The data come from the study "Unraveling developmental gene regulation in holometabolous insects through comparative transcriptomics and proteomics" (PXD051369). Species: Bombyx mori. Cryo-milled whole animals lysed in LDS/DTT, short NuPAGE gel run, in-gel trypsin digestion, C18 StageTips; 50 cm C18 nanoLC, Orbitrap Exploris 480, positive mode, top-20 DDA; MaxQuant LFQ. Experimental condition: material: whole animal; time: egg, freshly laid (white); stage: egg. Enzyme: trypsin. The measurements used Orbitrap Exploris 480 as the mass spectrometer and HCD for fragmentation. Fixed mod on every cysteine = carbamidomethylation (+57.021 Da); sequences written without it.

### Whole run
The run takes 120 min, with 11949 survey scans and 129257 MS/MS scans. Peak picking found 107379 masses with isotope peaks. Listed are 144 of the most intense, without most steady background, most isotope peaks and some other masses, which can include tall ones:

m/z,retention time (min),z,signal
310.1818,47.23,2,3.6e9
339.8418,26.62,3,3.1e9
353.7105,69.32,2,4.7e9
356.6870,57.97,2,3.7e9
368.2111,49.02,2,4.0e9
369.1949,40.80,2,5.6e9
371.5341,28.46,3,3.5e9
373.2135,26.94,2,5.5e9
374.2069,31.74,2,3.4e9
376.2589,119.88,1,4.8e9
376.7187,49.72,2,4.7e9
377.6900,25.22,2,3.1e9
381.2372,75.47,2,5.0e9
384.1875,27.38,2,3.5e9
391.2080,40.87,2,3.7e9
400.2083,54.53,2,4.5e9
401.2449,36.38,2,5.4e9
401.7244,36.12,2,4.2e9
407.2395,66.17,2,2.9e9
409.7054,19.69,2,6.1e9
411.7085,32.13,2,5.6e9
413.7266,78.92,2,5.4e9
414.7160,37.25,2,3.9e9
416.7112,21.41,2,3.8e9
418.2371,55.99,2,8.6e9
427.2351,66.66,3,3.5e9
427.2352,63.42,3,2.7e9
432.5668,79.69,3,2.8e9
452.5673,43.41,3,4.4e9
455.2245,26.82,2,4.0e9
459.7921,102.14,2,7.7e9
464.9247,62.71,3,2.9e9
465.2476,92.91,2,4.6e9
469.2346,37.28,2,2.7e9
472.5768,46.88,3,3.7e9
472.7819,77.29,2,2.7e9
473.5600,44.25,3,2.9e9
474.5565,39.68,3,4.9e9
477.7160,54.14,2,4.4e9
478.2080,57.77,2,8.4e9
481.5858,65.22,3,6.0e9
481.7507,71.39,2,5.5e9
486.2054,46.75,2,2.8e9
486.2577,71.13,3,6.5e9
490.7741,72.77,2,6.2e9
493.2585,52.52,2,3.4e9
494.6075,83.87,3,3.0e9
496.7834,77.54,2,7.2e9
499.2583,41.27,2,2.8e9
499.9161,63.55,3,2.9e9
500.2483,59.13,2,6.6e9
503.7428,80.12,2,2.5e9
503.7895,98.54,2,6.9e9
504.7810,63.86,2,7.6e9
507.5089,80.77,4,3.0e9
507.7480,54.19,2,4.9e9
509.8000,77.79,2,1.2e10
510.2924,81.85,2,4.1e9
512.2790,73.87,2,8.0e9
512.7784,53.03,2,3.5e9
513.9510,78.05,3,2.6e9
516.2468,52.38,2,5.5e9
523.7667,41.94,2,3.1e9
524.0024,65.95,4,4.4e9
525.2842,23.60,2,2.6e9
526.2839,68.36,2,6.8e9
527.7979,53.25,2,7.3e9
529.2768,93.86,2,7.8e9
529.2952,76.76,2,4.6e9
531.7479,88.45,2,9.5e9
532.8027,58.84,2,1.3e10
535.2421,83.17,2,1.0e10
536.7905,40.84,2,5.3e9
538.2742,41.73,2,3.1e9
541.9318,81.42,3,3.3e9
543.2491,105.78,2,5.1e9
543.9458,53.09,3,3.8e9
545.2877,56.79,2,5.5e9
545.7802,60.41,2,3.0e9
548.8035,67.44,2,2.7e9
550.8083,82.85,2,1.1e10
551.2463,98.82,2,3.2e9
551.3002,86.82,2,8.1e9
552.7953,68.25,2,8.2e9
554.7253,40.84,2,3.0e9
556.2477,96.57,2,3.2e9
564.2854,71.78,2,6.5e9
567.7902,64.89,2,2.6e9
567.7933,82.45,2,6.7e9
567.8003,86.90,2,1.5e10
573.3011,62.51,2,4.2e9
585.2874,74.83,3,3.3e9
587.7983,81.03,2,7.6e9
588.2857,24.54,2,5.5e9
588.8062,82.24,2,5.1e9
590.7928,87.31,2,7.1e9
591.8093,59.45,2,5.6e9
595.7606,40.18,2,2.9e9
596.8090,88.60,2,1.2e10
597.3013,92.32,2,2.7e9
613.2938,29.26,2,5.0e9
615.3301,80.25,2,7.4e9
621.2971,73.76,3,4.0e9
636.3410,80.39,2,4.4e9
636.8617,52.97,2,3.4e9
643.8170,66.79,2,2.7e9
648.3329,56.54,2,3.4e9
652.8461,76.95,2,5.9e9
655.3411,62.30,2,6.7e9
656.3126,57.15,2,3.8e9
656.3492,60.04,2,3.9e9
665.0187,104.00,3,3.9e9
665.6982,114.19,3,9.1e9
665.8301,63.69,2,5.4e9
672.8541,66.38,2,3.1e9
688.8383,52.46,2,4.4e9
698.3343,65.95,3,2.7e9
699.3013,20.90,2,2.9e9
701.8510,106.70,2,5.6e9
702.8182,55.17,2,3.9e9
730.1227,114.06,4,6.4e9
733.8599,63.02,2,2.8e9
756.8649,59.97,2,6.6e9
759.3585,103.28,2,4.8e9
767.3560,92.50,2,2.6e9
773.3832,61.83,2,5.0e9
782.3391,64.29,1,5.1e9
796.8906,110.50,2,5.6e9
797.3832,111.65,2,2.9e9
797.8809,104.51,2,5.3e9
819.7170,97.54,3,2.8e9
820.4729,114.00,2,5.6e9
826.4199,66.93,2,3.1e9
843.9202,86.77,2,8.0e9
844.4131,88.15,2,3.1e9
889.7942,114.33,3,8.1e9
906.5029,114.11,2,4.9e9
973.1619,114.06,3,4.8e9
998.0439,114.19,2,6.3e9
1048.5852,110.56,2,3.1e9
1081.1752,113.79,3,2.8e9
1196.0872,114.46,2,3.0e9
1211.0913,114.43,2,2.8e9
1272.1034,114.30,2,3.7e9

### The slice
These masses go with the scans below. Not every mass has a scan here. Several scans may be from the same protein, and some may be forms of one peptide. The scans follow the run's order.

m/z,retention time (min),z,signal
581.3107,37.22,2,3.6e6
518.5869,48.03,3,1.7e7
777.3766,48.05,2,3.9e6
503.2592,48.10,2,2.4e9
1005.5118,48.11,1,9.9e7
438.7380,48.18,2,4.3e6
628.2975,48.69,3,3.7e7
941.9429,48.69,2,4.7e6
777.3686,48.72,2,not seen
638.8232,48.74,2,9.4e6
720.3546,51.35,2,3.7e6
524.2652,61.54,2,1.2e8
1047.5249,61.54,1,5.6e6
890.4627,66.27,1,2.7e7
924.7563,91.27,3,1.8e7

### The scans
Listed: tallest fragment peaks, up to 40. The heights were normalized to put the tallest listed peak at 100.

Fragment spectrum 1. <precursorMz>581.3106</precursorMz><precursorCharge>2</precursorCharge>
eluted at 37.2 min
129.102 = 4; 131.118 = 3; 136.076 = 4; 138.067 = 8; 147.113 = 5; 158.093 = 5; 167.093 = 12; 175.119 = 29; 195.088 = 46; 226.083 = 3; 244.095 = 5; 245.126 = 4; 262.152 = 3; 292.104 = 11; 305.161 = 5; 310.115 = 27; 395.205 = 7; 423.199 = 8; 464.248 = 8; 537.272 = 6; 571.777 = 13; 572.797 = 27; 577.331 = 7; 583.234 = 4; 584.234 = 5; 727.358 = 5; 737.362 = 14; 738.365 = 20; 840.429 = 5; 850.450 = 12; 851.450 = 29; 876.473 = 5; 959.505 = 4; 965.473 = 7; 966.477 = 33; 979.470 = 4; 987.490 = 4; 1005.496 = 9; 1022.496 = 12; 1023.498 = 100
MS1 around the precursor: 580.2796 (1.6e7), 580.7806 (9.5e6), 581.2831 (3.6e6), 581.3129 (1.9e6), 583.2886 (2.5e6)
Peptide candidates:
#1 REQQQGLFR | 0.99
Source protein: Vitellogenin (VG, Q27309)
Interpreted peaks: 175.119 -> y1, 876.473 -> y7, 1005.496 -> y8, 727.358 -> b6, 840.429 -> b7, 987.490 -> b8, 158.093 -> y1-NH3, 305.161 -> y2-NH3, 959.505 -> a8, 572.797 -> p-NH3(2+)

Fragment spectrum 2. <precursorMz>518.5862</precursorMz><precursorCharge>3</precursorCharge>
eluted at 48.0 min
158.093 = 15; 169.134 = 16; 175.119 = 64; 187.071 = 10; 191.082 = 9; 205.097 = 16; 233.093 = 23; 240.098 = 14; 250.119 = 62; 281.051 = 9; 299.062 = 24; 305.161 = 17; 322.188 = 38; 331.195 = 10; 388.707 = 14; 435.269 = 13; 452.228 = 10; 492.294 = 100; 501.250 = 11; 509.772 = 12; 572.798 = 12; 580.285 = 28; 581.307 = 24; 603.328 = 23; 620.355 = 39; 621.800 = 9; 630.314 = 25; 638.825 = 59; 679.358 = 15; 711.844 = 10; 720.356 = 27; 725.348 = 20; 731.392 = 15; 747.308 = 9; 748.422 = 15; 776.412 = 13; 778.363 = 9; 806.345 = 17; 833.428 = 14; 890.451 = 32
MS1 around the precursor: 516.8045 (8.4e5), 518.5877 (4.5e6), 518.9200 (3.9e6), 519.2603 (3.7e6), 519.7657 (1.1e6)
Peptide candidates:
#1 NYDREQQQGLFR | 0.99
Source protein: Vitellogenin (VG, Q27309)
Interpreted peaks: 175.119 -> y1, 322.188 -> y2, 435.269 -> y3, 492.294 -> y4, 620.355 -> y5, 581.307 -> y9(2+), 638.825 -> y10(2+), 720.356 -> y11(2+), 806.345 -> b6, 158.093 -> y1-NH3, 305.161 -> y2-NH3, 603.328 -> y5-NH3, 731.392 -> y6-NH3, 572.798 -> y9-NH3(2+), 630.314 -> y10-NH3(2+), 711.844 -> y11-NH3(2+), 250.119 -> a2

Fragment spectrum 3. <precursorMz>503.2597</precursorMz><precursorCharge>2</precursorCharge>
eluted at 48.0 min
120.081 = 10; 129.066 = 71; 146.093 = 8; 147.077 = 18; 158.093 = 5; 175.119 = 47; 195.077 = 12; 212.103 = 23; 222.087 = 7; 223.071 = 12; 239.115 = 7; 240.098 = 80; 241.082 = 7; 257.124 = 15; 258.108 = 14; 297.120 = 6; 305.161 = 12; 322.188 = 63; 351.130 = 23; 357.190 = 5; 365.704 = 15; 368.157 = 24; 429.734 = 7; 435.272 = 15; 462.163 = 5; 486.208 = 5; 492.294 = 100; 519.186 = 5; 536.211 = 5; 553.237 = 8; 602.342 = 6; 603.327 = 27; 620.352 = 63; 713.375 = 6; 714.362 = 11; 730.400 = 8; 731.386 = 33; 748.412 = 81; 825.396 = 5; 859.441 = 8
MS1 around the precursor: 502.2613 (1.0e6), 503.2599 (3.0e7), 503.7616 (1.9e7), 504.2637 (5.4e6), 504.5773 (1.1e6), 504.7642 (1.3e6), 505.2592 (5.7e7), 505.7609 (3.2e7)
Relative to scan 2, this peptide measures about 548.23 Da lighter. Shared peaks include that scan's y1, y2, y3, y4 and y5. Shifted by that mass: that scan's b6 to 258.108 (b2 here).
Peptide candidates:
#1 EQQQGLFR | 0.99
Source protein: Vitellogenin (VG, Q27309)
Interpreted peaks: 175.119 -> y1, 322.188 -> y2, 435.272 -> y3, 492.294 -> y4, 620.352 -> y5, 748.412 -> y6, 258.108 -> b2, 158.093 -> y1-NH3, 305.161 -> y2-NH3, 603.327 -> y5-NH3, 731.386 -> y6-NH3, 859.441 -> y7-NH3, 240.098 -> b2-H2O, 241.082 -> b2-NH3, 368.157 -> b3-H2O, 553.237 -> b5-H2O, 257.124 -> int QQ, 120.081 -> immonium F

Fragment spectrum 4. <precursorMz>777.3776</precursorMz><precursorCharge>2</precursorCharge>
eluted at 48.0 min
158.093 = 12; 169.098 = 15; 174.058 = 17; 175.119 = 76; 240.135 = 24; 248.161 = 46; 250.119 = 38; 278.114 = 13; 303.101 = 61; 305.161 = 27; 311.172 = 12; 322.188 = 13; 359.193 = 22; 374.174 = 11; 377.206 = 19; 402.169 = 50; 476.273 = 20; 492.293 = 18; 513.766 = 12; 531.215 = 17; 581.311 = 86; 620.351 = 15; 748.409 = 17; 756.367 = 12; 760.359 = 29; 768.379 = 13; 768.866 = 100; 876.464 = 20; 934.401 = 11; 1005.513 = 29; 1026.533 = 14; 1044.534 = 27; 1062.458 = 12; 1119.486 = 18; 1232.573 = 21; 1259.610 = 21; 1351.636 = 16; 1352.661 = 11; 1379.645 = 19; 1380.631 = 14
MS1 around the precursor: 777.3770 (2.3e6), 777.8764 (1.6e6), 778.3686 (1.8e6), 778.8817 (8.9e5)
The same neutral mass as scan 2, in a different charge state and at about the same time. Shared peaks include that scan's y1, y2, y4, y5 and y9(2+).
Peptide candidates:
#1 NYDREQQQGLFR | 0.99
Source protein: Vitellogenin (VG, Q27309)
Interpreted peaks: 175.119 -> y1, 322.188 -> y2, 492.293 -> y4, 620.351 -> y5, 748.409 -> y6, 876.464 -> y7, 1005.513 -> y8, 581.311 -> y9(2+), 278.114 -> b2, 934.401 -> b7, 1062.458 -> b8, 1119.486 -> b9, 1232.573 -> b10, 1379.645 -> b11, 158.093 -> y1-NH3, 305.161 -> y2-NH3, 1259.610 -> y10-NH3, 250.119 -> a2, 1351.636 -> a11, 768.379 -> p-H2O(2+), 768.866 -> p-NH3(2+)

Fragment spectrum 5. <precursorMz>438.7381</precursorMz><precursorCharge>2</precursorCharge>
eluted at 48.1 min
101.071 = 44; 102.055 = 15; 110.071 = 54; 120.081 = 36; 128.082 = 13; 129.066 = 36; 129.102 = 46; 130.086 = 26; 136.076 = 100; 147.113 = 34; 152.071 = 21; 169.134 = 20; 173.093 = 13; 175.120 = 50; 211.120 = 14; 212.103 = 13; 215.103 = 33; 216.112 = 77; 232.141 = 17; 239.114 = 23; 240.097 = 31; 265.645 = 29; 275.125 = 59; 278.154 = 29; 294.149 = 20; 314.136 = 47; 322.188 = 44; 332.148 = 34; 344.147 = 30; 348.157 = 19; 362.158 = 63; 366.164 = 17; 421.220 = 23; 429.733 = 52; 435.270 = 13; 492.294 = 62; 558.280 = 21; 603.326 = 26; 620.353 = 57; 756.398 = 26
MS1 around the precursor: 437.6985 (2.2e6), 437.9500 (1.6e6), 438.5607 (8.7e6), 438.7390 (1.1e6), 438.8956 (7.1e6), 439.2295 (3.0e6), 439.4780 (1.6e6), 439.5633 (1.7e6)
Compared with scan 3, the neutral mass is about 129.04 Da lighter. Shared peaks include scan 3's y1, y2, y3, y4 and y5.
Peptide candidates:
#1 QQQGLFR | 0.99
Source protein: Vitellogenin (VG, Q27309)
Interpreted peaks: 175.120 -> y1, 322.188 -> y2, 435.270 -> y3, 492.294 -> y4, 620.353 -> y5, 603.326 -> y5-NH3, 239.114 -> b2-H2O, 240.097 -> b2-NH3, 101.071 -> a1, 429.733 -> p-H2O(2+), 120.081 -> immonium F

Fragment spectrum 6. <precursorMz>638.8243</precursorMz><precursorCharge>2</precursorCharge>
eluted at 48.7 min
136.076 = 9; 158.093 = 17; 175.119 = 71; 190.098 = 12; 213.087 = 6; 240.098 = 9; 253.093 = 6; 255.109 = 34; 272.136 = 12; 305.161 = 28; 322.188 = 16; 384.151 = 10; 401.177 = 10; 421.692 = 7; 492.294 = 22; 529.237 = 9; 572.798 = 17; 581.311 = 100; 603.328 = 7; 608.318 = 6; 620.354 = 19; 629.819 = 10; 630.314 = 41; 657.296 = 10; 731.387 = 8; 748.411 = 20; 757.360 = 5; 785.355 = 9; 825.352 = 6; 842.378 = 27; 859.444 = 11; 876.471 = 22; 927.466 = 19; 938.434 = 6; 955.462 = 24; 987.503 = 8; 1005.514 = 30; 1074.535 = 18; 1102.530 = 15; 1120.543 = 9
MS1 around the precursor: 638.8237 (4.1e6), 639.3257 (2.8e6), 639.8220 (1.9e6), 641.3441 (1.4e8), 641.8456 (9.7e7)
Compared with scan 1, the neutral mass is about 115.03 Da heavier. Recurring here: scan 1's y1, y7 and y8. Shifted by that mass: scan 1's b6 to 842.378 (b7 here), b7 to 955.462 (b8 here), b8 to 1102.530 (b9 here).
Peptide candidates:
#1 DREQQQGLFR | 0.99
Source protein: Vitellogenin (VG, Q27309)
Interpreted peaks: 175.119 -> y1, 322.188 -> y2, 492.294 -> y4, 620.354 -> y5, 748.411 -> y6, 876.471 -> y7, 1005.514 -> y8, 581.311 -> y9(2+), 272.136 -> b2, 401.177 -> b3, 529.237 -> b4, 657.296 -> b5, 785.355 -> b6, 842.378 -> b7, 421.692 -> b7(2+), 955.462 -> b8, 1102.530 -> b9, 158.093 -> y1-NH3, 305.161 -> y2-NH3, 603.328 -> y5-NH3, 731.387 -> y6-NH3, 859.444 -> y7-NH3, 987.503 -> y8-H2O, 572.798 -> y9-NH3(2+), 255.109 -> b2-NH3, 384.151 -> b3-NH3, 825.352 -> b7-NH3, 938.434 -> b8-NH3, 757.360 -> a6, 927.466 -> a8, 1074.535 -> a9, 629.819 -> p-H2O(2+), 630.314 -> p-NH3(2+)

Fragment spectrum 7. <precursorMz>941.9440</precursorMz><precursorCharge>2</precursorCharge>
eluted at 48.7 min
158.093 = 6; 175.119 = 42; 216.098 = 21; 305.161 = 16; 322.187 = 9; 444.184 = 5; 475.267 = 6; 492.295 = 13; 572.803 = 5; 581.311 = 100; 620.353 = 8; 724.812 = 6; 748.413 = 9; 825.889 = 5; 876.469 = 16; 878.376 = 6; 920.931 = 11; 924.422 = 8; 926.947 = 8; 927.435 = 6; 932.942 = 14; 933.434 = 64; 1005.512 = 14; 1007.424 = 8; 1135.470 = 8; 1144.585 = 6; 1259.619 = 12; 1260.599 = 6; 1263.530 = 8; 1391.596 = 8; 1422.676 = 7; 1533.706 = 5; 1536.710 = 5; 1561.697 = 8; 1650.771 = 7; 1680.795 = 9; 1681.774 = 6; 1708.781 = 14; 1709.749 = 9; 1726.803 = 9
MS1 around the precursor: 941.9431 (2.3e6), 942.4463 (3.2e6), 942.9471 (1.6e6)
Compared with scan 4, this peptide measures about 329.13 Da heavier. The peaks in common include scan 4's y1, y2, y4, y5, y6, y7, y8 and y9(2+). Shifted by that mass: that scan's b7 to 1263.530 (b10 here), b8 to 1391.596 (b11 here), b10 to 1561.697 (b13 here), b11 to 1708.781 (b14 here).
Peptide candidates:
#1 SQNNYDREQQQGLFR | 0.99
Source protein: Vitellogenin (VG, Q27309)
Interpreted peaks: 175.119 -> y1, 322.187 -> y2, 492.295 -> y4, 620.353 -> y5, 748.413 -> y6, 876.469 -> y7, 1005.512 -> y8, 581.311 -> y9(2+), 216.098 -> b2, 444.184 -> b4, 878.376 -> b7, 1007.424 -> b8, 1135.470 -> b9, 1263.530 -> b10, 1391.596 -> b11, 724.812 -> b12(2+), 1561.697 -> b13, 1708.781 -> b14, 158.093 -> y1-NH3, 305.161 -> y2-NH3, 475.267 -> y4-NH3, 1144.585 -> y9-NH3, 572.803 -> y9-NH3(2+), 1259.619 -> y10-NH3, 1422.676 -> y11-NH3, 1536.710 -> y12-NH3, 1650.771 -> y13-NH3, 825.889 -> y13-NH3(2+), 1533.706 -> a13, 932.942 -> p-H2O(2+), 933.434 -> p-NH3(2+)

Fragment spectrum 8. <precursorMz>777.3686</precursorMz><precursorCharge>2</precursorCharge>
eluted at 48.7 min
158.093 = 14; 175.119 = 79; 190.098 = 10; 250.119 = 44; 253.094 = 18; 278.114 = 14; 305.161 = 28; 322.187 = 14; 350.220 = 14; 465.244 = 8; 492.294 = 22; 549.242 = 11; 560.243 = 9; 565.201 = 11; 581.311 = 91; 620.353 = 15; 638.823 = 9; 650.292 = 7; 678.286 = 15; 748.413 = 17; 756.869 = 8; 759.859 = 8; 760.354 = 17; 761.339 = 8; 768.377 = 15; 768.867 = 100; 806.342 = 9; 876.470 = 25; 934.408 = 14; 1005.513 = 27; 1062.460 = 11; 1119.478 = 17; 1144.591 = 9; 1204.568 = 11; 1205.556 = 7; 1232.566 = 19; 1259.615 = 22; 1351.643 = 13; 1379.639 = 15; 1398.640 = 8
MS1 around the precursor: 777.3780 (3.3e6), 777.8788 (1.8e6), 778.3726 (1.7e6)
The same neutral mass as scan 2, in a different charge state. Shared peaks include scan 2's b6, y1, y2, y4, y5, y9(2+) and y10(2+).
Peptide candidates:
#1 NYDREQQQGLFR | 0.90
Source protein: Vitellogenin (VG, Q27309)
Interpreted peaks: 175.119 -> y1, 322.187 -> y2, 492.294 -> y4, 620.353 -> y5, 748.413 -> y6, 876.470 -> y7, 1005.513 -> y8, 581.311 -> y9(2+), 638.823 -> y10(2+), 278.114 -> b2, 549.242 -> b4, 678.286 -> b5, 806.342 -> b6, 934.408 -> b7, 1062.460 -> b8, 1119.478 -> b9, 560.243 -> b9(2+), 1232.566 -> b10, 1379.639 -> b11, 158.093 -> y1-NH3, 305.161 -> y2-NH3, 1144.591 -> y9-NH3, 1259.615 -> y10-NH3, 250.119 -> a2, 650.292 -> a5, 1204.568 -> a10, 1351.643 -> a11, 768.377 -> p-H2O(2+), 768.867 -> p-NH3(2+)

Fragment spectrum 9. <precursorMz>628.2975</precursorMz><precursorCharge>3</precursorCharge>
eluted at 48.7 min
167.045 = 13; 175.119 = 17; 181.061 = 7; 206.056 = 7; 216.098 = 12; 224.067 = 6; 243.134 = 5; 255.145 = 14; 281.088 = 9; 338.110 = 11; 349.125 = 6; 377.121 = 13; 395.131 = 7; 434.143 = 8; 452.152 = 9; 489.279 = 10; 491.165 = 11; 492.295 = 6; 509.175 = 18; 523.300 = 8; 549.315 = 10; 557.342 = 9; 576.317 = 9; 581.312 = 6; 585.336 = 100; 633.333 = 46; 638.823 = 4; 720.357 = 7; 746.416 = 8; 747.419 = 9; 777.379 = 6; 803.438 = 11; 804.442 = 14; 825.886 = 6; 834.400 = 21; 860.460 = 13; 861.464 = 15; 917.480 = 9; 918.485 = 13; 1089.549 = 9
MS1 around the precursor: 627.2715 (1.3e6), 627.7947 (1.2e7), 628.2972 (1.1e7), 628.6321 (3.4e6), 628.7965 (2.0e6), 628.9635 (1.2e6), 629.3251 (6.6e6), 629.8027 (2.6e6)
Same neutral mass as scan 7, at another charge and at about the same time. The peaks in common include that scan's b2, y1, y4 and y9(2+).
Peptide candidates:
#1 SQNNYDREQQQGLFR | 0.99
Source protein: Vitellogenin (VG, Q27309)
Interpreted peaks: 175.119 -> y1, 492.295 -> y4, 581.312 -> y9(2+), 638.823 -> y10(2+), 720.357 -> y11(2+), 777.379 -> y12(2+), 834.400 -> y13(2+), 216.098 -> b2, 825.886 -> y13-NH3(2+)

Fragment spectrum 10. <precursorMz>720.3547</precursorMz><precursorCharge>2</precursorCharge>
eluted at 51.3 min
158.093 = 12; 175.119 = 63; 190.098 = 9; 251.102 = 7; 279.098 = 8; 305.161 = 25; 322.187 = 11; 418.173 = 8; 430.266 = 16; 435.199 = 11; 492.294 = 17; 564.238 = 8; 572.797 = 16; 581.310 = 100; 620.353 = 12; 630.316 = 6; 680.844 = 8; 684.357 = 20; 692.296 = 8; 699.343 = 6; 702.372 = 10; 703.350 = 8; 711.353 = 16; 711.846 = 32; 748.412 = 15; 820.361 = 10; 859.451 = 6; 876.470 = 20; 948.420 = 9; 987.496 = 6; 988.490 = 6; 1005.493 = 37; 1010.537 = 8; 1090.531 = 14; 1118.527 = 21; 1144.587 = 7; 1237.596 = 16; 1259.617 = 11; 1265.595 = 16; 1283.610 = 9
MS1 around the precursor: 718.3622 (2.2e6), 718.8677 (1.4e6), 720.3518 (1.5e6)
Against scan 8, the neutral mass is about 114.03 Da lighter. Shared peaks include scan 8's y1, y2, y4, y5, y6, y7 and y9(2+). Shifted by that mass: that scan's b7 to 820.361 (b6 here), b8 to 948.420 (b7 here), b10 to 1118.527 (b9 here), b11 to 1265.595 (b10 here).
Peptide candidates:
#1 YDREQQQGLFR | 0.99
Source protein: Vitellogenin (VG, Q27309)
Interpreted peaks: 175.119 -> y1, 322.187 -> y2, 492.294 -> y4, 620.353 -> y5, 748.412 -> y6, 876.470 -> y7, 581.310 -> y9(2+), 279.098 -> b2, 435.199 -> b3, 564.238 -> b4, 692.296 -> b5, 820.361 -> b6, 948.420 -> b7, 1118.527 -> b9, 1265.595 -> b10, 158.093 -> y1-NH3, 305.161 -> y2-NH3, 859.451 -> y7-NH3, 987.496 -> y8-H2O, 988.490 -> y8-NH3, 1144.587 -> y9-NH3, 572.797 -> y9-NH3(2+), 1259.617 -> y10-NH3, 630.316 -> y10-NH3(2+), 418.173 -> b3-NH3, 251.102 -> a2, 1090.531 -> a9, 1237.596 -> a10, 711.353 -> p-H2O(2+), 711.846 -> p-NH3(2+)

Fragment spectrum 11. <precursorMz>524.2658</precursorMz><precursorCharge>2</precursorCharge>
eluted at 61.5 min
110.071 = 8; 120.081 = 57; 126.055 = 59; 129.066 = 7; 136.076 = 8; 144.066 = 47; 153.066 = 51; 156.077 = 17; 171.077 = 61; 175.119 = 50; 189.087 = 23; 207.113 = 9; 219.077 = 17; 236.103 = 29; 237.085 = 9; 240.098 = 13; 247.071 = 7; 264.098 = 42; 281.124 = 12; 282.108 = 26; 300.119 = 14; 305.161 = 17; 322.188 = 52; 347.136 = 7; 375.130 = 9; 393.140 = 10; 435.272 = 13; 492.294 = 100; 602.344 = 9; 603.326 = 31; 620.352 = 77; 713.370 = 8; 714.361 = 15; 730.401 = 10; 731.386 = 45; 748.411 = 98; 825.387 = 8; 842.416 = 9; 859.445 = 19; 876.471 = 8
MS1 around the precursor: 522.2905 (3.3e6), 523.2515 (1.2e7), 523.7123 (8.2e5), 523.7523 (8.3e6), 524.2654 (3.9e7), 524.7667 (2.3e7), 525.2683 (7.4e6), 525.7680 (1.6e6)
Relative to scan 3, this peptide measures about 42.01 Da heavier. Recurring here: that scan's y1, y2, y3, y4, y5 and y6. Shifted by that mass: that scan's b2 to 300.119.
Peptide candidates:
#1 [Acetyl]-EQQQGLFR | 0.90
Source protein: Vitellogenin (VG, Q27309)
Interpreted peaks: 175.119 -> y1, 322.188 -> y2, 435.272 -> y3, 492.294 -> y4, 620.352 -> y5, 748.411 -> y6, 876.471 -> y7, 300.119 -> b2, 305.161 -> y2-NH3, 603.326 -> y5-NH3, 731.386 -> y6-NH3, 859.445 -> y7-NH3, 282.108 -> b2-H2O, 144.066 -> a1, 120.081 -> immonium F

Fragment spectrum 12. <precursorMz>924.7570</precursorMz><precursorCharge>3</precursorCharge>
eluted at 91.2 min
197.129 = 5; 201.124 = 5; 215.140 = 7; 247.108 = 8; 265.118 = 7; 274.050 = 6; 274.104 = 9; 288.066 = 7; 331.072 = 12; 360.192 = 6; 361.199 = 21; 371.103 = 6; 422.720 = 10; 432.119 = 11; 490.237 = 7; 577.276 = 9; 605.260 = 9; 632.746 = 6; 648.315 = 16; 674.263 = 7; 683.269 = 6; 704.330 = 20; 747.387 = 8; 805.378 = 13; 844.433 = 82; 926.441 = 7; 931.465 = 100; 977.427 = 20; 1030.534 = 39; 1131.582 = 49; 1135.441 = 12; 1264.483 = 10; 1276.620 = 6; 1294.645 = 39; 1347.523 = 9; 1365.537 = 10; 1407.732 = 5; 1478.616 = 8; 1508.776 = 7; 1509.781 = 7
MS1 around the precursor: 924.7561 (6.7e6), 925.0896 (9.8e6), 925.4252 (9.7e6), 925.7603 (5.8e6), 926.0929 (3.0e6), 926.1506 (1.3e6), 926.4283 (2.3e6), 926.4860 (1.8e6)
Peptide candidates:
#1 KM[Oxidation]ETD[Dehydrated]VTGDCETLYTVSPVASEWR | 0.20
#2 KM[Oxidation]ETDVTGD[Dehydrated]CETLYTVSPVASEWR | 0.20
#3 KM[Oxidation]ET[Dehydrated]DVTGDCETLYTVSPVASEWR | 0.15
#4 KM[Oxidation]ETDVT[Dehydrated]GDCETLYTVSPVASEWR | 0.15
Source protein: Vitellogenin (VG, Q27309), if the peptide is right
Interpreted peaks under the best match: 361.199 -> y2, 490.237 -> y3, 577.276 -> y4, 648.315 -> y5, 747.387 -> y6, 844.433 -> y7, 422.720 -> y7(2+), 931.465 -> y8, 1030.534 -> y9, 1131.582 -> y10, 1294.645 -> y11, 1407.732 -> y12, 1508.776 -> y13, 1135.441 -> b10, 1264.483 -> b11, 632.746 -> b11(2+), 1365.537 -> b12, 683.269 -> b12(2+), 1478.616 -> b13, 1347.523 -> b12-H2O, 674.263 -> b12-H2O(2+), 197.129 -> int PV, 201.124 -> int VT, 215.140 -> int TL, 247.108 -> int YT-H2O, 265.118 -> int YT, 274.104 -> int TGD, 1509.781 -> y13 M+1

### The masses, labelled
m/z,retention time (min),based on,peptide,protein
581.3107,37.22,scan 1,REQQQGLFR,VG
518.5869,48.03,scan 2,NYDREQQQGLFR,VG
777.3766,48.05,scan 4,NYDREQQQGLFR,VG
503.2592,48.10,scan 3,EQQQGLFR,VG
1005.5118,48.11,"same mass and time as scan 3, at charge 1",EQQQGLFR,VG
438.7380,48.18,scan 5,QQQGLFR,VG
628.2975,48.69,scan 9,SQNNYDREQQQGLFR,VG
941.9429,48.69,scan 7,SQNNYDREQQQGLFR,VG
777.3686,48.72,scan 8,NYDREQQQGLFR,VG
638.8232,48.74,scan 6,DREQQQGLFR,VG
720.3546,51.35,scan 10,YDREQQQGLFR,VG
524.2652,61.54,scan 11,[Acetyl]-EQQQGLFR,VG
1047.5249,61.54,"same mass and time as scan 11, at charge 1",[Acetyl]-EQQQGLFR,VG
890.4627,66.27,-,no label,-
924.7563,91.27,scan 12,KM[Oxidation]ETD[Dehydrated]VTGDCETLYTVSPVASEWR (only a guess),"VG, if the peptide is right"

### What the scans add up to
- Scans 1, 2, 3, 4, 5, 6, 7, 8, 9, 10 and 11: 7 peptides of Vitellogenin (VG, Q27309). These scans cover residues 160-174 of its 1782 residues. Scan 12 may belong here too.